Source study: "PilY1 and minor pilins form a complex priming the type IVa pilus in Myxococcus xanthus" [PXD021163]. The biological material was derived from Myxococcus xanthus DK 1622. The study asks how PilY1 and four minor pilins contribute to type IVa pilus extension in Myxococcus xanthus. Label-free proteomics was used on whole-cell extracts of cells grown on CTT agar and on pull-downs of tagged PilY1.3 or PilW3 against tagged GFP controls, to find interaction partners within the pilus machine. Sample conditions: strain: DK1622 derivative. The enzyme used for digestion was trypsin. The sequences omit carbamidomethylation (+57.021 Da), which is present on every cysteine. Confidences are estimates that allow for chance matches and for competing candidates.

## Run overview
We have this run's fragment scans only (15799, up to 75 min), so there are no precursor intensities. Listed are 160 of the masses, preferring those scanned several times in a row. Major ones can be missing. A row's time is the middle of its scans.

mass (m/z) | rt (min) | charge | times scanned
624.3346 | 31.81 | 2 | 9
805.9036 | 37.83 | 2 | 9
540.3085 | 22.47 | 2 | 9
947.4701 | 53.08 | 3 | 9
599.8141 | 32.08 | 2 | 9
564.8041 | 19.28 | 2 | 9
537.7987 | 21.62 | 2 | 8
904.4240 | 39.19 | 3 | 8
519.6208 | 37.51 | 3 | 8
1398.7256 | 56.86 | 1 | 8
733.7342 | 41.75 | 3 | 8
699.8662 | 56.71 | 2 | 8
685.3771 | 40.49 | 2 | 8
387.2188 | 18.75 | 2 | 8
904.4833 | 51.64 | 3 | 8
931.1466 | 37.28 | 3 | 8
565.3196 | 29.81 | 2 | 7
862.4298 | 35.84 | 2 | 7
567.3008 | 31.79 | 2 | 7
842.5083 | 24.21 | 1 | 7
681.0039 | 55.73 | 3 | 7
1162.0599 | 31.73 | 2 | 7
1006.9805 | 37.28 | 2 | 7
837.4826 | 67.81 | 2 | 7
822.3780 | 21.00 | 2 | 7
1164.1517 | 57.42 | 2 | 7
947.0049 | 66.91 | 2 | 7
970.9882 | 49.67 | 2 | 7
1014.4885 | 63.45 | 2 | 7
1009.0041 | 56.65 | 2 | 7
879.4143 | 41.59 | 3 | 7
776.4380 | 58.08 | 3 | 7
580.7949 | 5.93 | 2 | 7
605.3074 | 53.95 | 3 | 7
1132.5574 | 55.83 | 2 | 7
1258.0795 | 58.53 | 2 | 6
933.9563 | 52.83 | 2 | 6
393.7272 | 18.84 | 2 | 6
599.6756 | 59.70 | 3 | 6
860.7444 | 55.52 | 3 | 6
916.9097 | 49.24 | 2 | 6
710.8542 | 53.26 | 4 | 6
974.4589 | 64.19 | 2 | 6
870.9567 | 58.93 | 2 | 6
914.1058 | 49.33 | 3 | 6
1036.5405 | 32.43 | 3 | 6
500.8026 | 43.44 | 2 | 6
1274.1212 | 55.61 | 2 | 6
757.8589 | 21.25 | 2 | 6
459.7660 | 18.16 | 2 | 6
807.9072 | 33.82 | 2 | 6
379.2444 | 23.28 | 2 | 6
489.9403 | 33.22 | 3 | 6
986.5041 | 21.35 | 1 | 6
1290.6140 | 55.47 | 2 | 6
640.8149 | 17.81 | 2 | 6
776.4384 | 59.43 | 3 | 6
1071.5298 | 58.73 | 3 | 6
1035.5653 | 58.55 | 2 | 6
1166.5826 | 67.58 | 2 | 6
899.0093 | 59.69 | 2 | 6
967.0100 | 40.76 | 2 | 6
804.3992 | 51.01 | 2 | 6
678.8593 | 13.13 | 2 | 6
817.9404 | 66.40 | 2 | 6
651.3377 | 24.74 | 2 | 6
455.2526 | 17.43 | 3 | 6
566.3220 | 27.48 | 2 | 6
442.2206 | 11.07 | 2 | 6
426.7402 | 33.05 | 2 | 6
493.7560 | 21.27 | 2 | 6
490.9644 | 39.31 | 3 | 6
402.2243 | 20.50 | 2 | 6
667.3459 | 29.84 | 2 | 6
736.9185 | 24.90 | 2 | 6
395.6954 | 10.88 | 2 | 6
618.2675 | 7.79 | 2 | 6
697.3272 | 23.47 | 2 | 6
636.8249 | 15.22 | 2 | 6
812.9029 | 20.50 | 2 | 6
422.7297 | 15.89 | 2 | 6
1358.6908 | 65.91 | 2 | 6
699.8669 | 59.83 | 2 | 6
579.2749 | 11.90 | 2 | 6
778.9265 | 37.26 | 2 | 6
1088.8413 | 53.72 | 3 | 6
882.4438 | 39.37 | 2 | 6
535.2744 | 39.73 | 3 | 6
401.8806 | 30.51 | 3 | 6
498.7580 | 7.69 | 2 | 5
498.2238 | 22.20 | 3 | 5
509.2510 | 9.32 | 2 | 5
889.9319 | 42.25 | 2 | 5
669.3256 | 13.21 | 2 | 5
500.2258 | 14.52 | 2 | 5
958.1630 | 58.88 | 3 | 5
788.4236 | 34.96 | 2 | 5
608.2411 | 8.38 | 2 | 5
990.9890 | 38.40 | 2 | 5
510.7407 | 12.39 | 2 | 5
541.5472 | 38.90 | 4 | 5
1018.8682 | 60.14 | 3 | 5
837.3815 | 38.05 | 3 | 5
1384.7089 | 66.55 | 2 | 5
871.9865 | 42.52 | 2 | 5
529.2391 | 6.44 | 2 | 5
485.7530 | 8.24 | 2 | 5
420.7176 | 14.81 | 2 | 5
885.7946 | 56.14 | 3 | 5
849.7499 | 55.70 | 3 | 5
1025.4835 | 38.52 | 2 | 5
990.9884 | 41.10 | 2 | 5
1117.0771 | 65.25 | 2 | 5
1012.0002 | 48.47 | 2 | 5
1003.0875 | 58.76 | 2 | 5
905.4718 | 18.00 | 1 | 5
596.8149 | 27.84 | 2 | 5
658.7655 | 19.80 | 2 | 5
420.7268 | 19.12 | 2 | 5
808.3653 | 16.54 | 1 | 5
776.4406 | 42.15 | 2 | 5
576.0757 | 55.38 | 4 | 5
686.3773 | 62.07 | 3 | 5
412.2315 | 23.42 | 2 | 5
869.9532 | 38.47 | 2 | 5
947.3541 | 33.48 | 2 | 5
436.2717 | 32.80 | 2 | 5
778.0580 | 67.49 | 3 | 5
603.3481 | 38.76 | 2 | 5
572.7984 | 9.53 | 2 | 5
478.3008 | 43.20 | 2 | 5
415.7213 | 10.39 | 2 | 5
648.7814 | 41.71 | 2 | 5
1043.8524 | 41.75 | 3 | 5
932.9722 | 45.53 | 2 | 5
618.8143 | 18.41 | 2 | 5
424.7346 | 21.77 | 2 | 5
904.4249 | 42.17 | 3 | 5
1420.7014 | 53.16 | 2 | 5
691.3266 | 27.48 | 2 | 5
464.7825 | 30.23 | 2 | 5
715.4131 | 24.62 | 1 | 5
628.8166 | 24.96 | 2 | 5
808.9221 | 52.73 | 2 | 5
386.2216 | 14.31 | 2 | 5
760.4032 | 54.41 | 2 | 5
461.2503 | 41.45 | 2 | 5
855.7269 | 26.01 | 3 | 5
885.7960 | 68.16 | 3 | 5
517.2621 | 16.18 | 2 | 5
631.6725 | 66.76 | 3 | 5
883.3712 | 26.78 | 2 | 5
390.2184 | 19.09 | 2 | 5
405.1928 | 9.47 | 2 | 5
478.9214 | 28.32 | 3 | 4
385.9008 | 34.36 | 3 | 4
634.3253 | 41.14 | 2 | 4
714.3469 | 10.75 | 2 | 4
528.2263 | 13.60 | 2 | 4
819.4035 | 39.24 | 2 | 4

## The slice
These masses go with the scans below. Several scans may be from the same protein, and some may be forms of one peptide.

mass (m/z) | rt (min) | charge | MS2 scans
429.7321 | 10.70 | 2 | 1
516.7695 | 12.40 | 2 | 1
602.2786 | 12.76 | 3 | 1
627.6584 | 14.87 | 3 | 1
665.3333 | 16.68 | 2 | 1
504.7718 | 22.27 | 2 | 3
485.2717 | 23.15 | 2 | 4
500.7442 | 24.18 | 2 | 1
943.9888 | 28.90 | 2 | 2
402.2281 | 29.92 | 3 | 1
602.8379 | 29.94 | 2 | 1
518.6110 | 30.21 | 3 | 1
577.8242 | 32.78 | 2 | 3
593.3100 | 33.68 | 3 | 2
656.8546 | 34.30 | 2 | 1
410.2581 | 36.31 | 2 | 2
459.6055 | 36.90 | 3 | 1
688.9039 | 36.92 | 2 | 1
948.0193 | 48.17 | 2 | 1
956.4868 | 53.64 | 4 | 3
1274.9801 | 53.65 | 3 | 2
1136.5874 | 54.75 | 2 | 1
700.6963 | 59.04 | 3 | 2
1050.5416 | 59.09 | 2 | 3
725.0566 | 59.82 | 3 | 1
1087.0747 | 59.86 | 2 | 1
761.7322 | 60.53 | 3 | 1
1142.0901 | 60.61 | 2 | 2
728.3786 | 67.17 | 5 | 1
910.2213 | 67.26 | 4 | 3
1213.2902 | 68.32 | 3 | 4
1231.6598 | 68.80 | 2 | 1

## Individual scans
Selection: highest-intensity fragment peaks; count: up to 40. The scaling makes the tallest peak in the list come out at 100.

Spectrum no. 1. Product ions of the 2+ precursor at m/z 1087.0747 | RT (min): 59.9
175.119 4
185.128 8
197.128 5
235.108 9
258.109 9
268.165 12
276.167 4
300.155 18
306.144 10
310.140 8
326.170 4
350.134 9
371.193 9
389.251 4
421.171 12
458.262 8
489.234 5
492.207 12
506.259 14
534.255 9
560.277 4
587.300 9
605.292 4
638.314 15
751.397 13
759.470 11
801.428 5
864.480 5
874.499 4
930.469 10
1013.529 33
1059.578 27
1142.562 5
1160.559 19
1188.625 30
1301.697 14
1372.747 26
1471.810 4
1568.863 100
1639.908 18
Assignments: 1568.863 y15, 1188.625 y11, 1059.578 y10, 1372.747 y13, 300.155 b3, 1639.908 y16, 506.259 a5, 1301.697 y12, 268.165 int. APV, 421.171 int. ADAY, 759.470 y7, 306.144 int. AYA, 371.193 b4, 350.134 int. DAY, 534.255 b5, 235.108 int. AY, 258.109 int. ADA, 185.128 b2, 197.128 int. PV, 605.292 b6, 874.499 y8, 389.251 y3, 276.167 y2, 1471.810 y14, 175.119 y1
Candidate: LADAYAPVAIEGQDVSALLTR (99%)

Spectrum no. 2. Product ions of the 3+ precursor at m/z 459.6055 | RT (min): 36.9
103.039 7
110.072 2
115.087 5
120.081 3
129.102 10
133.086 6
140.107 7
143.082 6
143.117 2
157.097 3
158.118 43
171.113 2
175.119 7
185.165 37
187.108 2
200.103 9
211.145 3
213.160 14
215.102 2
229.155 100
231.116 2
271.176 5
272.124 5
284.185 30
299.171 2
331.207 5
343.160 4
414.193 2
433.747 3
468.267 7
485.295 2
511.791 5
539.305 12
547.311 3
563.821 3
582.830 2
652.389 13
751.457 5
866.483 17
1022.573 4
Assignments: 185.165 a2, 866.483 y8, 213.160 b2, 652.389 y6, 539.305 y5, 200.103 int. AAG, 468.267 y4, 175.119 y1, 751.457 y7, 511.791 y10(2+), 331.207 y3, 272.124 int. GVD, 1022.573 y10, 343.160 int. AGVD, 433.747 y8(2+), 547.311 y11(2+), 582.830 y12(2+), 110.072 imm H, 299.171 int. VAAG
Candidate: LVAAGVDVLAHGVR (99%)

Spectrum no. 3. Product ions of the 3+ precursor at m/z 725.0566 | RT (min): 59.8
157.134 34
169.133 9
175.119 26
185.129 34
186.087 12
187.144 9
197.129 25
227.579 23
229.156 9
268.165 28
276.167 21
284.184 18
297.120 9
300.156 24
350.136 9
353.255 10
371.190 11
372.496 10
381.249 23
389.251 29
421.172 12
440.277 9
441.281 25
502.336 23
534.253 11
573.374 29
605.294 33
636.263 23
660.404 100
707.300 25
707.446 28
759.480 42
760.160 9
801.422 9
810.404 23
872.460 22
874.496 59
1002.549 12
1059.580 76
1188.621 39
Same neutral mass as scan 1, in a different charge state and at about the same time. Recurring here: scan 1's b6, y1, y2, y3, y7, y8, y10 and y11.
Assignments: 660.404 y6, 1059.580 y10, 874.496 y8, 759.480 y7, 1188.621 y11, 157.134 a2, 185.129 b2, 605.294 b6, 573.374 y5, 389.251 y3, 268.165 int. APV, 175.119 y1, 197.129 int. PV, 300.156 b3, 502.336 y4, 381.249 int. PVAI, 872.460 b9, 276.167 y2, 186.087 int. GQ, 421.172 int. ADAY, 1002.549 y9, 534.253 b5, 371.190 b4, 801.422 b8, 169.133 int. PV-CO, 350.136 int. DAY
Candidate: LADAYAPVAIEGQDVSALLTR (99%)

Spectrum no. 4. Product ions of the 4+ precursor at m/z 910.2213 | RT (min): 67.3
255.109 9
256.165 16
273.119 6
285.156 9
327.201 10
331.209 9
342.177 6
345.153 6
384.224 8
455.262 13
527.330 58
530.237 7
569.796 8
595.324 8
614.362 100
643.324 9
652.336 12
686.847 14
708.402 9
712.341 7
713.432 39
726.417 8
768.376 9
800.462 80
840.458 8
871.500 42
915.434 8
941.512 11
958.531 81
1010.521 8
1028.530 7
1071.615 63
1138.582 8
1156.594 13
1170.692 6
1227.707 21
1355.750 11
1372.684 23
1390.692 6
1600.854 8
Assignments: 614.362 y6, 958.531 y10, 800.462 y8, 1071.615 y11, 527.330 y5, 871.500 y9, 713.432 y7, 1372.684 b15-H2O, 1227.707 y13, 256.165 b3, 455.262 b6, 1156.594 b13, 941.512 b11, 1355.750 y14, 327.201 b4, 285.156 int. VGQ, 255.109 int. GQS-H2O, 331.209 y3, 708.402 b9-H2O, 1138.582 b13-H2O, 1010.521 b12-H2O, 384.224 b5, 1600.854 y17, 726.417 b9, 840.458 b10, 595.324 b8-H2O, 1028.530 b12, 1390.692 b15, 1170.692 y12, 273.119 int. GQS
Candidate: LAAAGAGTLNTSQFSYVGQSLGGMQGVLSASVSPVVGR (99%)

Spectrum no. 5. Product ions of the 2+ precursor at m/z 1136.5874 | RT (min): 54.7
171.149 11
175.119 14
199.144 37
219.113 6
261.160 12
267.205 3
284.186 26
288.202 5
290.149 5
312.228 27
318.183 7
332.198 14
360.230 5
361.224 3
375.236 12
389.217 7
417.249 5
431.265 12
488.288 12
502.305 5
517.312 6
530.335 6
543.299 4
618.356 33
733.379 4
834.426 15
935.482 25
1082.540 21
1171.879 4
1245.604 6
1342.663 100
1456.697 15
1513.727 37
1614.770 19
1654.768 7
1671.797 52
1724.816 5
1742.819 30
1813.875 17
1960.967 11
Assignments: 1342.663 y12, 1671.797 y16, 199.144 b2, 1513.727 y14, 618.356 y6, 1742.819 y17, 312.228 b3, 935.482 y9, 1082.540 y10, 1614.770 y15, 1813.875 y18, 1456.697 y13, 834.426 y8, 175.119 y1, 332.198 int. IFA, 261.160 int. IF, 431.265 int. VIFA, 375.236 y3, 171.149 a2, 1960.967 y19, 1654.768 y16-NH3, 530.335 b5, 517.312 y5, 219.113 int. FA, 1245.604 y11, 290.149 int. FAA, 360.230 int. VIF, 288.202 y2, 1724.816 y17-H2O, 733.379 y7
Candidate: VVIFAAGTGNPYFTTDTAASLR (99%)

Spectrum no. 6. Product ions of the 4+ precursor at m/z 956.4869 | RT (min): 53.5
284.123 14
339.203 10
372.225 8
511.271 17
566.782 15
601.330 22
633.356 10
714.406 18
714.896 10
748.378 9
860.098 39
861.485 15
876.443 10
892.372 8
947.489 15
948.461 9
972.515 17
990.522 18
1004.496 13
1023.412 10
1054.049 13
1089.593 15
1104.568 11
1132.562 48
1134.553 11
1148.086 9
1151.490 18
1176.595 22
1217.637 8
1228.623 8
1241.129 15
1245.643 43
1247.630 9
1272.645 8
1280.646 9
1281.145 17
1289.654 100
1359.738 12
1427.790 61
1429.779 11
Assignments: 1289.654 y22(2+), 1427.790 y12, 1132.562 b11, 1245.643 b12, 860.098 y22(3+), 1176.595 y20(2+), 601.330 y5, 990.522 y8, 714.406 y6, 1281.145 y22-NH3(2+), 972.515 y16(2+), 566.782 b11(2+), 1089.593 y9, 861.485 y7, 947.489 b9, 1241.129 y21(2+), 284.123 int. PEG, 1054.049 y17(2+), 1004.496 b10, 1104.568 y18(2+), 876.443 b8, 633.356 b5, 339.203 int. QLP, 1280.646 y22-H2O(2+), 748.378 b6, 1148.086 y19(2+), 1228.623 b12-NH3, 372.225 y3
Candidate: IKEVYDGAAGQLPEGSTYEQMKPQIVEFLTQQPK (99%)

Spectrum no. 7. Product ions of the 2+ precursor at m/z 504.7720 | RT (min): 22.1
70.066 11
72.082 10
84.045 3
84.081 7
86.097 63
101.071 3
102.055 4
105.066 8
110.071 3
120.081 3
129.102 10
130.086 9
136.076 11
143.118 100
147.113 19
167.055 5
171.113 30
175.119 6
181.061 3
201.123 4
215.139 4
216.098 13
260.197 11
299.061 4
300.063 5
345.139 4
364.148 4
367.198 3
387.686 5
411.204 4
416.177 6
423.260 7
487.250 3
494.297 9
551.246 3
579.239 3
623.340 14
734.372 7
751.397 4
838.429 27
Assignments: 143.118 a2, 86.097 imm L/I, 171.113 b2, 838.429 y7, 147.113 y1, 623.340 y5, 216.098 int. SQ, 136.076 imm Y, 260.197 y2, 129.102 y1-H2O, 130.086 y1-NH3, 494.297 y4, 84.081 imm K-NH3, 423.260 y3, 734.372 y6-NH3, 416.177 int. SQEA, 345.139 int. SQE, 102.055 imm E, 364.148 int. EAY, 411.204 y7-NH3(2+), 751.397 y6, 201.123 int. LS, 84.045 imm E-H2O, 101.071 imm Q, 367.198 y6-H2O(2+)
Candidate: GLSQEAYLK (99%)

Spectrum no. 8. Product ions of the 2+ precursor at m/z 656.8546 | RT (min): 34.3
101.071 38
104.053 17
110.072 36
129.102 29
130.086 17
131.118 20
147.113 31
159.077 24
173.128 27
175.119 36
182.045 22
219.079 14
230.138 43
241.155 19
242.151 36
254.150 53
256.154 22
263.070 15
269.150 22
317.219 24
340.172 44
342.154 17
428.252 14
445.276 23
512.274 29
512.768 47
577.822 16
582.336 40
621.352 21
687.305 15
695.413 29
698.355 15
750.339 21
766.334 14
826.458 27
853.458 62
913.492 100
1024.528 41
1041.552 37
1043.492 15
Assignments: 913.492 y8, 254.150 b3-H2O, 512.768 y9-NH3(2+), 1024.528 y9-NH3, 582.336 y5, 101.071 imm Q, 1041.552 y9, 242.151 int. IQ, 110.072 imm H, 147.113 y1, 512.274 y9-H2O(2+), 695.413 y6, 129.102 y1-H2O, 826.458 y7, 317.219 y3, 159.077 b2, 445.276 y4, 104.053 imm M, 130.086 y1-NH3, 577.822 y10(2+), 219.079 int. SM, 428.252 y4-NH3
Candidate: ASIQSMLHQGLK (99%)

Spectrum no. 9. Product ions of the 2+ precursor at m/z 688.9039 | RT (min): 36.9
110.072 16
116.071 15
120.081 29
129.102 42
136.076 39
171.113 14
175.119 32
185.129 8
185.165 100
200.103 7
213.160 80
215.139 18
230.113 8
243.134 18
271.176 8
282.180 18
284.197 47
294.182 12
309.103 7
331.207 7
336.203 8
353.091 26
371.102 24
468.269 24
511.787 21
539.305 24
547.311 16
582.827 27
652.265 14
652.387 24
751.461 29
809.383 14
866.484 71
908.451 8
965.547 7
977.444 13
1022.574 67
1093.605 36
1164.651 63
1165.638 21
Same neutral mass as scan 2, in a different charge state and at about the same time. Shared peaks include scan 2's y5, y6, y7, y8, y10, y10(2+), y11(2+) and y12(2+).
Assignments: 185.165 a2, 213.160 b2, 866.484 y8, 1022.574 y10, 1164.651 y12, 284.197 b3, 1093.605 y11, 175.119 y1, 751.461 y7, 582.827 y12(2+), 539.305 y5, 652.387 y6, 468.269 y4, 511.787 y10(2+), 110.072 imm H, 547.311 y11(2+), 171.113 int. VA, 185.129 int. LA, 200.103 int. AAG, 331.207 y3, 965.547 y9
Candidate: LVAAGVDVLAHGVR (99%)

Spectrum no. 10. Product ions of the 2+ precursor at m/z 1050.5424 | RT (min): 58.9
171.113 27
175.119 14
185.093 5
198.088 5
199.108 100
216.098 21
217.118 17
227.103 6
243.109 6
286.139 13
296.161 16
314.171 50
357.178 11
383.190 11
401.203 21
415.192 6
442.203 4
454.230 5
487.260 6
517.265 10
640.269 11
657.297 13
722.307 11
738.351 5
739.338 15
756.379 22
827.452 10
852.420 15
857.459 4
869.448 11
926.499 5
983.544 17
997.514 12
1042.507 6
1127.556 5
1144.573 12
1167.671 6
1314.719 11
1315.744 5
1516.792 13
Assignments: 199.108 y2-H2O, 314.171 y3, 171.113 int. VA, 401.203 y4, 216.098 b2, 217.118 y2, 296.161 y3-H2O, 739.338 b7-NH3, 852.420 b8-NH3, 657.297 b6, 286.139 int. SPT, 997.514 b9, 1144.573 b10, 640.269 b6-NH3, 869.448 b8, 357.178 int. ASPT, 383.190 y4-H2O, 243.109 int. QN, 415.192 b4, 738.351 b7-H2O, 1127.556 b10-NH3, 185.093 int. SP, 198.088 b2-H2O, 454.230 y5-H2O, 442.203 int. AQNQ
Candidate: NTAQNQVIQFLNTGVASPTP (90%)

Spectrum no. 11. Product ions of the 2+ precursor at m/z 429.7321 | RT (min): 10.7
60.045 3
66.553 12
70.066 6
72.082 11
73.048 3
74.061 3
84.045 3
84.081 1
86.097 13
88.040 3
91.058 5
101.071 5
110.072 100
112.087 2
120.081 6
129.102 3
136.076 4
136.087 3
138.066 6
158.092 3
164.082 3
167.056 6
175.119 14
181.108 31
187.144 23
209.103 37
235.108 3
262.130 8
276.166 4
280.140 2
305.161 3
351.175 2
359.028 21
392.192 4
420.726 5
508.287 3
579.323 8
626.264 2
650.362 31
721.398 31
Assignments: 110.072 imm H, 209.103 b2, 181.108 a2, 650.362 y6, 721.398 y7, 175.119 y1, 72.082 imm V, 262.130 b3-H2O, 579.323 y5, 120.081 imm F, 420.726 p-H2O(2+), 392.192 y3-NH3, 158.092 y1-NH3, 305.161 y2-NH3, 508.287 y4, 60.045 imm S, 235.108 int. SF, 280.140 b3, 351.175 b4, 112.087 imm R-NH3
Candidate: HAAAVSFR (99%)

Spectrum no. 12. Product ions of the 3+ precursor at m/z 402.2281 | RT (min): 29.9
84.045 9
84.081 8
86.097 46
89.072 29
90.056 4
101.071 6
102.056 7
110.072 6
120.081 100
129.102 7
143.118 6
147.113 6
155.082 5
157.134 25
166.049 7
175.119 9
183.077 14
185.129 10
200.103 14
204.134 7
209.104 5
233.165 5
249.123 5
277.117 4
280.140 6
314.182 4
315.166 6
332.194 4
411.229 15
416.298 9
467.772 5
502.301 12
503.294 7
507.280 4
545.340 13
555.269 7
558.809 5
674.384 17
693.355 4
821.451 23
Assignments: 120.081 imm F, 86.097 imm L/I, 157.134 int. AL-CO, 821.451 y6, 674.384 y5, 411.229 y6(2+), 183.077 b2-NH3, 200.103 b2, 545.340 y4, 185.129 int. AL, 84.045 imm E-H2O, 416.298 y3, 84.081 imm K-NH3, 503.294 y8(2+), 129.102 y1-H2O, 102.056 imm E, 101.071 imm Q, 147.113 y1, 558.809 y9-NH3(2+), 467.772 y7(2+), 249.123 int. FE-CO, 277.117 int. FE
Candidate: AQALFEELRK (99%)
Another precursor seems to contribute: AHAAFGFGLQGK, 3+, precursor 401.88. Ions: 204.134 y2, 209.104 b2, 280.140 b3, 332.194 y3, 502.301 y5, 555.269 b6

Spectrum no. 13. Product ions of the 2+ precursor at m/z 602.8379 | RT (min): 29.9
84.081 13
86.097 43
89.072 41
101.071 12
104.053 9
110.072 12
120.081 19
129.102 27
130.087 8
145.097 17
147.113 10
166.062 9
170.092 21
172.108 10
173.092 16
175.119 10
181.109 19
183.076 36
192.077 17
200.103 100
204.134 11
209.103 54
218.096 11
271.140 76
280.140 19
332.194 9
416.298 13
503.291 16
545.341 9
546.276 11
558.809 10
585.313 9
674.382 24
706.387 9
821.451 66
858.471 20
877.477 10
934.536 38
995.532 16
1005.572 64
Same neutral mass as scan 12, in a different charge state and at about the same time. Shared peaks include scan 12's b2, y1, y3, y4, y5, y6 and y8(2+).
Assignments: 200.103 b2, 271.140 b3, 821.451 y6, 1005.572 y8, 86.097 imm L/I, 934.536 y7, 183.076 b2-NH3, 129.102 y1-H2O, 674.382 y5, 120.081 imm F, 503.291 y8(2+), 416.298 y3, 84.081 imm K-NH3, 101.071 imm Q, 558.809 y9-NH3(2+), 147.113 y1, 172.108 a2, 545.341 y4, 130.087 y1-NH3
Candidate: AQALFEELRK (99%)
Another precursor seems to contribute: AHAAFGFGLQGK, 2+, precursor 602.32. Ions: 204.134 y2, 209.103 b2, 280.140 b3, 332.194 y3, 706.387 y7, 995.532 y10

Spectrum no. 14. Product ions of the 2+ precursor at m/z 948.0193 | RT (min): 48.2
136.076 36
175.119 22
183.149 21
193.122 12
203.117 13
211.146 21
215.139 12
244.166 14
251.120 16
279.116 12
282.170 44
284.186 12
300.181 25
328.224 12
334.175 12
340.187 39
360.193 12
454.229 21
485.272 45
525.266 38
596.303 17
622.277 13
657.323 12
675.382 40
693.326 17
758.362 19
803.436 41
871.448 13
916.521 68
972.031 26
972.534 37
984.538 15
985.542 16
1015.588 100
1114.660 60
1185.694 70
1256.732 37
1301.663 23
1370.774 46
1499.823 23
Assignments: 1015.588 y9, 1185.694 y11, 916.521 y8, 1114.660 y10, 1370.774 y13, 803.436 y7, 675.382 y6, 340.187 int. PLE, 525.266 b6, 1256.732 y12, 1499.823 y14, 175.119 y1, 183.149 int. PL-CO, 454.229 int. PLEN, 211.146 int. PL, 596.303 int. PLENAA, 693.326 b8-NH3, 622.277 b7-NH3, 215.139 int. TL
Candidate: GGAPLENAAVVIQGTTLQR (99%)

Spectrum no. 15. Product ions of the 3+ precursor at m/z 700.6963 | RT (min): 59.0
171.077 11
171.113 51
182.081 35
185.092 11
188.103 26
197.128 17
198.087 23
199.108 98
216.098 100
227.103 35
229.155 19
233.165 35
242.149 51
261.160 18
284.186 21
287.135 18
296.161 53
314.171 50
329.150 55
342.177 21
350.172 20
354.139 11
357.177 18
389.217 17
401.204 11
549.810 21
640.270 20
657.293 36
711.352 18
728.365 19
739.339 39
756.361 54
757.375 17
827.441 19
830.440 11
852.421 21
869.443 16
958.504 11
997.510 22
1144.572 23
Same neutral mass as scan 10, in a different charge state and at about the same time. Shared peaks include scan 10's b2, b6, b8, b9, b10, y3 and y4.
Assignments: 216.098 b2, 199.108 y2-H2O, 756.361 b7, 296.161 y3-H2O, 171.113 int. VA, 242.149 int. IQ, 314.171 y3, 739.339 b7-NH3, 657.293 b6, 233.165 int. FL-CO, 188.103 a2, 198.087 b2-H2O, 1144.572 b10, 997.510 b9, 852.421 b8-NH3, 342.177 int. NQV, 640.270 b6-NH3, 728.365 a7, 287.135 b3, 357.177 int. ASPT, 261.160 int. FL, 389.217 int. IQF, 869.443 b8, 185.092 int. SP, 401.204 y4
Candidate: NTAQNQVIQFLNTGVASPTP (90%)

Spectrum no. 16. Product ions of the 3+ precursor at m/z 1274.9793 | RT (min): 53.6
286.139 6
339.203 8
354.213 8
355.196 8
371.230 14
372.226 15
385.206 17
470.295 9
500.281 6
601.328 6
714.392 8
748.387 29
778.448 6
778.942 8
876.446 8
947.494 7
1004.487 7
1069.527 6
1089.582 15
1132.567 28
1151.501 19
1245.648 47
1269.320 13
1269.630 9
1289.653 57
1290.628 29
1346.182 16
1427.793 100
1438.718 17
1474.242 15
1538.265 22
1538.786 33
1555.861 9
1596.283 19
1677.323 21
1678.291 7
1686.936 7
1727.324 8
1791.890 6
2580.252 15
Same neutral mass as scan 6, at another charge and at about the same time. The peaks in common include scan 6's b10, b11, b12, y3, y5, y9, y12 and y22(2+).
Assignments: 1427.793 y12, 1289.653 y22(2+), 1245.648 b12, 748.387 b6, 1132.567 b11, 1538.265 y28(2+), 1677.323 y30(2+), 1438.718 y25(2+), 1346.182 y23(2+), 1089.582 y9, 372.226 y3, 1474.242 y26(2+), 371.230 b3, 1269.320 p-NH3(3+), 470.295 b4, 1555.861 y13, 876.446 b8, 355.196 y3-NH3, 714.392 y12(2+), 339.203 int. QLP, 354.213 y3-H2O, 947.494 b9, 1686.936 y14, 1004.487 b10, 500.281 y4, 778.448 y13(2+), 601.328 y5
Candidate: IKEVYDGAAGQLPEGSTYEQMKPQIVEFLTQQPK (90%)

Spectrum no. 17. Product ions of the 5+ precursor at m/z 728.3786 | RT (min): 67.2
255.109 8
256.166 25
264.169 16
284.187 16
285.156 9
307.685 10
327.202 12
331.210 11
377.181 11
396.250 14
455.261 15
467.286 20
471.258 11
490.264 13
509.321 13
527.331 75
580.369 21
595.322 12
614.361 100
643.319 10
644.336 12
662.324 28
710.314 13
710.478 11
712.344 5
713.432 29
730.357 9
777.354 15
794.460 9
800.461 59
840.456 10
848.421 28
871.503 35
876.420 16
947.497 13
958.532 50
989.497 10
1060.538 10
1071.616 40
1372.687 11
The same neutral mass as scan 4, at another charge and at about the same time. The peaks in common include scan 4's y3, y5, y6, y7, y8, y9, y10 and y11.
Assignments: 614.361 y6, 527.331 y5, 800.461 y8, 958.532 y10, 1071.616 y11, 871.503 y9, 713.432 y7, 256.166 b3, 264.169 y5(2+), 455.261 b6, 595.322 b8-H2O, 327.202 b4, 471.258 y10-NH3(2+), 331.210 y3, 1372.687 b15-H2O, 307.685 y6(2+), 840.456 b10, 285.156 int. VGQ
Candidate: LAAAGAGTLNTSQFSYVGQSLGGMQGVLSASVSPVVGR (90%)

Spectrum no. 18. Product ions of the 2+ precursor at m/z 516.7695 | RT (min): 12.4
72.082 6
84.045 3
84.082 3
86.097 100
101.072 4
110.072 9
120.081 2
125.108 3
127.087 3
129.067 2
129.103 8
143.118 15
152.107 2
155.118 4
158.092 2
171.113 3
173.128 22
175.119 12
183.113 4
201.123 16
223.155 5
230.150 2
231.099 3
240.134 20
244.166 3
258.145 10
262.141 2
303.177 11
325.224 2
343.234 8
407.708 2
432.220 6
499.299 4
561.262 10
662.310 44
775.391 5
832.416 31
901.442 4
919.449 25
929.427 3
Assignments: 86.097 imm L/I, 662.310 y5, 832.416 y7, 919.449 y8, 173.128 a2, 240.134 b3-H2O, 201.123 b2, 143.118 int. GI-CO, 175.119 y1, 303.177 y2, 258.145 b3, 561.262 y4, 432.220 y3, 775.391 y6, 183.113 b2-H2O, 101.072 imm Q, 901.442 y8-H2O, 171.113 int. GI, 231.099 int. TE, 84.045 imm E-H2O, 158.092 y1-NH3, 230.150 a3, 407.708 y7-H2O(2+)
Candidate: LSGITEEQR (99%)

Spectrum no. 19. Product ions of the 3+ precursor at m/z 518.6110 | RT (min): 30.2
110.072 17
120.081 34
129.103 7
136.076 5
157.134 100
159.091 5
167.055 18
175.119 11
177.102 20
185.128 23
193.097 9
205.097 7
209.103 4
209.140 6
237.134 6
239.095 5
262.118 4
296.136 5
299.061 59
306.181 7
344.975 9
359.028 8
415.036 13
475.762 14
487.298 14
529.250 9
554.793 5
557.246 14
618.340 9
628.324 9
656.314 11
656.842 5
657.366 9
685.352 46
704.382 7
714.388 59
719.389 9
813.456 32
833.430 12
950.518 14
Assignments: 157.134 a2, 714.388 y8, 685.352 y15(2+), 120.081 imm F, 813.456 y9, 185.128 b2, 177.102 int. GF-CO, 110.072 imm H, 950.518 y10, 475.762 y10(2+), 175.119 y1, 657.366 y7, 628.324 y13(2+), 205.097 int. GF, 237.134 int. HV, 209.140 int. HV-CO, 656.842 y14(2+), 296.136 int. SAH, 554.793 y12(2+), 209.103 int. AH, 262.118 int. GGF
Candidate: ALGGFSAHVGGGPGLTR (99%)

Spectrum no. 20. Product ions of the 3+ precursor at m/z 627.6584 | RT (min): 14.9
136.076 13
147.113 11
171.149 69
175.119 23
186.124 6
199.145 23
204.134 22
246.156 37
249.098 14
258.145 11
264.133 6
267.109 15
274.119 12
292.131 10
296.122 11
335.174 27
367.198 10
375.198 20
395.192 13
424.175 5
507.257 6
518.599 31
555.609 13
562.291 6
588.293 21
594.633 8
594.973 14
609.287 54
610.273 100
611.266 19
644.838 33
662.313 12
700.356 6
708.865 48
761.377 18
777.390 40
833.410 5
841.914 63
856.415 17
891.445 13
Assignments: 171.149 a2, 841.914 y14(2+), 708.865 y12(2+), 777.390 y13(2+), 246.156 y2, 644.838 y11(2+), 518.599 y13(3+), 199.145 b2, 175.119 y1, 588.293 y10(2+), 375.198 y3, 611.266 int. PATPDE, 856.415 y8, 267.109 int. EH, 594.973 y15(3+) iso1, 249.098 int. EH-H2O, 891.445 y15(2+), 136.076 imm Y, 367.198 int. PATP, 594.633 y15(3+), 700.356 y12-NH3(2+), 833.410 y14-NH3(2+)
Candidate: VVEHQLYRPATPDEAR (99%)

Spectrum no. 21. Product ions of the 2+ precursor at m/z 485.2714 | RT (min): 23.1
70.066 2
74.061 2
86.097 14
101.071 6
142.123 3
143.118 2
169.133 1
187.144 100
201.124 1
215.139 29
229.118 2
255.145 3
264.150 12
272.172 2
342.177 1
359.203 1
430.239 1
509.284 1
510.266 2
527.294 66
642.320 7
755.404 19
Assignments: 187.144 a2, 527.294 y5, 215.139 b2, 755.404 y7, 86.097 imm L/I, 264.150 y5(2+), 642.320 y6, 255.145 y2-NH3, 74.061 a1, 272.172 y2, 70.066 imm P, 229.118 int. LD, 510.266 y5-NH3, 201.124 int. LD-CO, 430.239 y4, 509.284 y5-H2O, 359.203 y3, 342.177 y3-NH3
Candidate: TILDPASPR (99%)

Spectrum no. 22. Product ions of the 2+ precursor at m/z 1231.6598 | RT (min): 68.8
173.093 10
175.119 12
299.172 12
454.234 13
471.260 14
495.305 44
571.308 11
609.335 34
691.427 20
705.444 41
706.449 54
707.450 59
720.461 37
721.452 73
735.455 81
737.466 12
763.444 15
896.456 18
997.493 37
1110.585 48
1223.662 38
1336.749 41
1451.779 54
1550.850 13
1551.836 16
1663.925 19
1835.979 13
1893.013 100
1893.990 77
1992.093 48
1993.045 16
Assignments: 1893.013 y18, 1451.779 y13, 1992.093 y19, 1110.585 y10, 1336.749 y12, 1223.662 y11, 997.493 y9, 609.335 y5, 1663.925 y15, 896.456 y8, 471.260 b5, 1550.850 y14, 1835.979 y17, 454.234 b5-NH3, 299.172 int. ALN, 175.119 y1, 173.093 b2
Candidate: TALNAVGGDLVDILLTATDSTFVR (99%)

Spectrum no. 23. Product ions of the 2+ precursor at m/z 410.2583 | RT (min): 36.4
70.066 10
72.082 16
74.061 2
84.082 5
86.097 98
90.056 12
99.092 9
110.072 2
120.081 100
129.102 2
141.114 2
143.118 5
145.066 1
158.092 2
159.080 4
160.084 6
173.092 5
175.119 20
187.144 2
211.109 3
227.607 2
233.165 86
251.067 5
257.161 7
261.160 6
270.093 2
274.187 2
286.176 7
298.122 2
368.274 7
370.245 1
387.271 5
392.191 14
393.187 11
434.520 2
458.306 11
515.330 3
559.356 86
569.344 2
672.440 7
Assignments: 120.081 imm F, 86.097 imm L/I, 559.356 y5, 233.165 a2, 175.119 y1, 72.082 imm V, 458.306 y4, 672.440 y6, 286.176 int. ITA, 257.161 y2-NH3, 261.160 b2, 173.092 int. TA, 387.271 y3, 274.187 y2, 74.061 imm T, 158.092 y1-NH3, 370.245 y3-NH3
Candidate: FITALVR (99%)

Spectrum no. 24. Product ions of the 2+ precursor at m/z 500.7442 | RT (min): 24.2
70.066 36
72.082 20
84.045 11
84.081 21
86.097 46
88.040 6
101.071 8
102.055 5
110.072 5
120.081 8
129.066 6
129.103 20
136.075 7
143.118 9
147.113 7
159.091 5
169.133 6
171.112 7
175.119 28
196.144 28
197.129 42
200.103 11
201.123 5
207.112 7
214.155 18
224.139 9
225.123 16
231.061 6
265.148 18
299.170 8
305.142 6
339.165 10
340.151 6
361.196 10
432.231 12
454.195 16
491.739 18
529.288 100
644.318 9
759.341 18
Assignments: 529.288 y4, 86.097 imm L/I, 70.066 imm P, 175.119 y1, 491.739 p-H2O(2+), 214.155 a2, 265.148 y4(2+), 759.341 y6, 454.195 b4-H2O, 225.123 b2-NH3, 432.231 y3, 84.045 imm Q-NH3, 339.165 b3-H2O, 361.196 y2, 644.318 y5, 224.139 b2-H2O, 101.071 a1, 340.151 b3-NH3, 231.061 int. DD, 88.040 imm D, 159.091 imm W
Candidate: QLDDPAWR (99%)

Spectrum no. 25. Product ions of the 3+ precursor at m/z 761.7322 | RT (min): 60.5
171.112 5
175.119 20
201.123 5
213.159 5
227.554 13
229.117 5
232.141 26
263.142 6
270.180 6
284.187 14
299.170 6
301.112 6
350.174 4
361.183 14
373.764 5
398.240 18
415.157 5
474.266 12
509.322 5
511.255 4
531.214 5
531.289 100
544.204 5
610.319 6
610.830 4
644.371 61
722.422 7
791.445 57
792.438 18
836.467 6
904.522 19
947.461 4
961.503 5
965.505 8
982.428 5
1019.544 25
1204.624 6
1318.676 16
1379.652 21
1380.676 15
Assignments: 531.289 y5, 644.371 y6, 791.445 y7, 232.141 y2, 1019.544 y9, 1379.652 b16, 175.119 y1, 904.522 y8, 398.240 b4, 1318.676 y14, 361.183 y3, 474.266 y4, 965.505 b10, 722.422 b8, 301.112 int. NEG, 299.170 int. GIQ, 836.467 b9, 270.180 b3, 1204.624 y12, 201.123 int. DL-CO, 229.117 int. DL, 171.112 int. GI, 511.255 int. PLNEG
Candidate: VGIQGGPLNEGGGGADLFLGLEGR (99%)

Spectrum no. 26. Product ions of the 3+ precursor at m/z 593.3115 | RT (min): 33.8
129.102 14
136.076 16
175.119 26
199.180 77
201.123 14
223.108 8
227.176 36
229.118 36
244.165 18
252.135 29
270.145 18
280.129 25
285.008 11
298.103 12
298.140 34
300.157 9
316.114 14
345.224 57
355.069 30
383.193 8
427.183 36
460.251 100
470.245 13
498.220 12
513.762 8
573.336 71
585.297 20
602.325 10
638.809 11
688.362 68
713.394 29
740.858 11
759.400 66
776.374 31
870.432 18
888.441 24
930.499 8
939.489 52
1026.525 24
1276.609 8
Assignments: 199.180 a2, 939.489 y8, 227.176 b2, 776.374 y14(2+), 713.394 y6, 1026.525 y9, 244.165 y2, 136.076 imm Y, 129.102 y1-H2O, 470.245 y8(2+), 740.858 y13(2+), 638.809 y11(2+), 300.157 y5-NH3(2+), 513.762 y9(2+), 1276.609 y11
Candidate: LLAGFSYSPEPSREPK (90%)

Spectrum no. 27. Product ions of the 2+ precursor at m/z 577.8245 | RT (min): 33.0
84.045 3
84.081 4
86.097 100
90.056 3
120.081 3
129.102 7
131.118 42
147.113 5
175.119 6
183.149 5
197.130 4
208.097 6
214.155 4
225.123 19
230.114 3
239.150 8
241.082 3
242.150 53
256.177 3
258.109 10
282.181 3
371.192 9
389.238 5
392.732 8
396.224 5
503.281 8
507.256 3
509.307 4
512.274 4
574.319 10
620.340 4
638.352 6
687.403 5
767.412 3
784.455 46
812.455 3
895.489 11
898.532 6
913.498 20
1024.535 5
Assignments: 86.097 imm L/I, 242.150 b2, 784.455 y7, 913.498 y8, 225.123 b2-NH3, 895.489 y8-H2O, 574.319 y5, 258.109 int. QE, 371.192 b3, 503.281 y4, 392.732 y7(2+), 129.102 y1-H2O, 638.352 int. PLANLE, 147.113 y1, 1024.535 y9-NH3, 396.224 int. PLAN, 687.403 y6, 389.238 y3, 84.081 imm K-NH3, 512.274 y9-H2O(2+), 509.307 int. PLANL, 214.155 a2, 230.114 int. QE-CO, 84.045 imm E-H2O, 282.181 int. PLA
Candidate: LQEPLANLEK (99%)

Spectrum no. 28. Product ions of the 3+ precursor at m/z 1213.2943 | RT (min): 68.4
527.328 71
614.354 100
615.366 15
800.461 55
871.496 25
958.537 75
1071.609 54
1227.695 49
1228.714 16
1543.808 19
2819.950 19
Same neutral mass as scan 17, at another charge. The peaks in common include that scan's y5, y6, y8, y9, y10 and y11.
Assignments: 614.354 y6, 958.537 y10, 527.328 y5, 800.461 y8, 1071.609 y11, 1227.695 y13, 871.496 y9, 1543.808 y16
Candidate: LAAAGAGTLNTSQFSYVGQSLGGMQGVLSASVSPVVGR (60%)

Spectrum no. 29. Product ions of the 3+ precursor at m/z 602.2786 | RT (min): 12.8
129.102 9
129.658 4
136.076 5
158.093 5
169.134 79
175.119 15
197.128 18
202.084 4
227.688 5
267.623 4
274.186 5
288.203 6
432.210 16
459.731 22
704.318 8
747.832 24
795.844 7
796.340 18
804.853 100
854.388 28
Assignments: 804.853 y14(2+), 169.134 a2, 854.388 y15(2+), 747.832 y13(2+), 459.731 y7(2+), 197.128 b2, 796.340 y14-NH3(2+), 175.119 y1, 704.318 y12(2+), 795.844 y14-H2O(2+), 158.093 y1-NH3, 202.084 int. NS
Candidate: PVNSASSEDAWSENRR (90%)

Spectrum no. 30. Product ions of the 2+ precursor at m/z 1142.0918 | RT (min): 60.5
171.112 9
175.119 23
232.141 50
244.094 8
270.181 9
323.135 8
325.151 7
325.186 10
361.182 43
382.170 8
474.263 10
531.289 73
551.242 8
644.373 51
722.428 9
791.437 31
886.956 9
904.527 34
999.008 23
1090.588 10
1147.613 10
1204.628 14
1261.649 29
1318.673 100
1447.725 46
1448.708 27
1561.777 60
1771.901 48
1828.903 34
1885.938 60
Same neutral mass as scan 25, in a different charge state and at about the same time. Shared peaks include scan 25's y3, y4, y5, y6, y7, y8, y12 and y14.
Assignments: 1318.673 y14, 531.289 y5, 1885.938 y20, 1561.777 y16, 644.373 y6, 232.141 y2, 1771.901 y18, 1447.725 y15, 361.182 y3, 1828.903 y19, 904.527 y8, 791.437 y7, 1261.649 y13, 175.119 y1, 1204.628 y12, 1090.588 y10, 474.263 y4, 1147.613 y11, 325.186 int. PLN, 722.428 b8, 270.181 b3, 171.112 int. GI, 244.094 int. NE
Candidate: VGIQGGPLNEGGGGADLFLGLEGR (99%)

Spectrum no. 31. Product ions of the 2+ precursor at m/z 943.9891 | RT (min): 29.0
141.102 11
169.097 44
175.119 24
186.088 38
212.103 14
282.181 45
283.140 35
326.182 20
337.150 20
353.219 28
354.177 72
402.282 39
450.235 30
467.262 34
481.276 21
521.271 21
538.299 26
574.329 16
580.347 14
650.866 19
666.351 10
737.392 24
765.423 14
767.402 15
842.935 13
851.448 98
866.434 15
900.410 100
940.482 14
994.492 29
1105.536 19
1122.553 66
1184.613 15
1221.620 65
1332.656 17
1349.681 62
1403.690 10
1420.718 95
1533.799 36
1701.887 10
Assignments: 851.448 y15(2+), 1420.718 y12, 354.177 b4, 1122.553 y9, 1221.620 y10, 1349.681 y11, 282.181 int. PAL, 169.097 int. PA, 402.282 y3, 186.088 b2, 1533.799 y13, 283.140 b3, 467.262 b5, 450.235 b5-NH3, 994.492 y8, 353.219 int. PALA, 538.299 b6, 175.119 y1, 737.392 y6, 481.276 int. PALAQ, 521.271 b6-NH3, 326.182 a4, 337.150 b4-NH3, 1105.536 y9-NH3, 1332.656 y11-NH3, 574.329 y5, 866.434 y7, 767.402 y13(2+), 580.347 int. PALAQV, 212.103 int. NP, 765.423 b8, 842.935 y15-NH3(2+), 141.102 int. PA-CO, 666.351 b7, 1701.887 y15, 1403.690 y12-NH3
Candidate: ANPALAQVQQEYGDKVR (99%)

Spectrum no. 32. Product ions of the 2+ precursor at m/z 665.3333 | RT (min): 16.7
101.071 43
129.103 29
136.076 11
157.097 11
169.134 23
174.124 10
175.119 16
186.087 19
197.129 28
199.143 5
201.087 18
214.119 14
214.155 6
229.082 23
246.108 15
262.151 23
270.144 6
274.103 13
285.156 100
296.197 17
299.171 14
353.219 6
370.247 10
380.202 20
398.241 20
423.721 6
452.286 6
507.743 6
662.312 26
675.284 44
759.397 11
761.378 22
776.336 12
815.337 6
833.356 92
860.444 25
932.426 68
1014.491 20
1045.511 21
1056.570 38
Assignments: 285.156 b3, 833.356 y7, 932.426 y8, 675.284 y5, 101.071 imm Q, 129.103 a2, 1045.511 y9, 398.241 b4, 186.087 int. GQ, 175.119 y1, 299.171 int. GQI, 776.336 y6, 157.097 b2, 370.247 a4
Candidate: VGQIVGTPENCR (99%)

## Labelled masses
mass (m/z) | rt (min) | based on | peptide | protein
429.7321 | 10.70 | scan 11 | HAAAVSFR | Outer membrane protein beta-barrel domain-containing protein (Q1CWS8)
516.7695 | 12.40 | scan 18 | LSGITEEQR | IF-2 protein (Q1D2B2)
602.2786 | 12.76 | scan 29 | PVNSASSEDAWSENRR | OmpA family protein (Q1D218)
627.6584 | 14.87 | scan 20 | VVEHQLYRPATPDEAR | M38 (Beta-aspartyl dipeptidase) family protein (Q1D9T0)
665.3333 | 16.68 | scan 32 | VGQIVGTPENCR | Glycerol acyltransferase (A0AAE6FXK1)
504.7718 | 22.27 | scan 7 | GLSQEAYLK | Lipoprotein (Q1D2K1)
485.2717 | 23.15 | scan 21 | TILDPASPR | Lipoprotein (Q1CWS1)
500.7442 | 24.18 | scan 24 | QLDDPAWR | M38 (Beta-aspartyl dipeptidase) family protein (Q1D9T0)
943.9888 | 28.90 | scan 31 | ANPALAQVQQEYGDKVR | Lipoprotein (Q1D2K1)
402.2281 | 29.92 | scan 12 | AQALFEELRK | Lipoprotein (Q1D2K1)
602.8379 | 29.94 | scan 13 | AQALFEELRK | Lipoprotein (Q1D2K1)
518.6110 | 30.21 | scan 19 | ALGGFSAHVGGGPGLTR | OmpA domain protein (Q1D0T6)
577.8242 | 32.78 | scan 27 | LQEPLANLEK | Lipoprotein (Q1D2K1)
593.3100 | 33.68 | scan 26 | LLAGFSYSPEPSREPK | OmpA domain protein (Q1D0T6)
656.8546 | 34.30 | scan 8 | ASIQSMLHQGLK | Glycerol acyltransferase (A0AAE6FXK1)
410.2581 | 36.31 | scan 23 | FITALVR | OmpA domain protein (Q1D0T6)
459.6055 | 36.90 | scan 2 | LVAAGVDVLAHGVR | M38 (Beta-aspartyl dipeptidase) family protein (Q1D9T0)
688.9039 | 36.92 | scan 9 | LVAAGVDVLAHGVR | M38 (Beta-aspartyl dipeptidase) family protein (Q1D9T0)
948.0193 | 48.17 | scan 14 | GGAPLENAAVVIQGTTLQR | M38 (Beta-aspartyl dipeptidase) family protein (Q1D9T0)
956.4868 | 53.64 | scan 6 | IKEVYDGAAGQLPEGSTYEQMKPQIVEFLTQQPK | Lipoprotein (Q1D2K1)
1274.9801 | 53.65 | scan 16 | IKEVYDGAAGQLPEGSTYEQMKPQIVEFLTQQPK | Lipoprotein (Q1D2K1)
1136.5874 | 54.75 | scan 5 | VVIFAAGTGNPYFTTDTAASLR | pyrH
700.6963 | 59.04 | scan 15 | NTAQNQVIQFLNTGVASPTP | Lipoprotein (Q1CWS1)
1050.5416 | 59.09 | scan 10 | NTAQNQVIQFLNTGVASPTP | Lipoprotein (Q1CWS1)
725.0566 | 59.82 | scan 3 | LADAYAPVAIEGQDVSALLTR | IF-2 protein (Q1D2B2)
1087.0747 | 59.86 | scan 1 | LADAYAPVAIEGQDVSALLTR | IF-2 protein (Q1D2B2)
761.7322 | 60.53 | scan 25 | VGIQGGPLNEGGGGADLFLGLEGR | Outer membrane protein beta-barrel domain-containing protein (Q1CWS8)
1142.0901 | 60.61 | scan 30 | VGIQGGPLNEGGGGADLFLGLEGR | Outer membrane protein beta-barrel domain-containing protein (Q1CWS8)
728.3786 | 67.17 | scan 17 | LAAAGAGTLNTSQFSYVGQSLGGMQGVLSASVSPVVGR | Lipoprotein (Q1CWS1)
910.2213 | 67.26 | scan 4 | LAAAGAGTLNTSQFSYVGQSLGGMQGVLSASVSPVVGR | Lipoprotein (Q1CWS1)
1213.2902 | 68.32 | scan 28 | LAAAGAGTLNTSQFSYVGQSLGGMQGVLSASVSPVVGR (uncertain) | Lipoprotein (Q1CWS1), if the peptide is right
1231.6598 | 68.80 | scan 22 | TALNAVGGDLVDILLTATDSTFVR | Lipoprotein (Q1CWS1)

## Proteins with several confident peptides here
- Scans 1, 3 and 18: 2 peptides of IF-2 protein (MXAN_5056, Q1D2B2). These scans cover residues 115-135 and 180-188 of its 317 residues.
- Scans 2, 9, 14, 20 and 24: 4 peptides of M38 (Beta-aspartyl dipeptidase) family protein (MXAN_2373, Q1D9T0). These scans cover residues 52-70, 182-197, 258-271 and 326-333 of its 467 residues.
- Scans 4, 10, 15, 17, 21 and 22: 4 peptides of Lipoprotein (MXAN_7039, Q1CWS1). These scans cover residues 801-862, 892-900 and 996-1015 of its 1015 residues. Scan 28 may belong here too.
- Scans 6, 7, 12, 13, 16, 27 and 31: 5 peptides of Lipoprotein (MXAN_4966, Q1D2K1). These scans cover residues 65-74, 101-109, 124-157, 161-170 and 222-238 of its 361 residues.
- Scans 8 and 32: 2 peptides of Glycerol acyltransferase (BHS09_09265, A0AAE6FXK1). These scans cover residues 133-144 and 266-277 of its 284 residues.
- Scans 11, 25 and 30: 2 peptides of Outer membrane protein beta-barrel domain-containing protein (MXAN_7032, Q1CWS8). These scans cover residues 115-146 of its 289 residues.
- Scans 19, 23 and 26: 3 peptides of OmpA domain protein (MXAN_5598, Q1D0T6). These scans cover residues 2197-2203, 2381-2397 and 2406-2421 of its 2699 residues.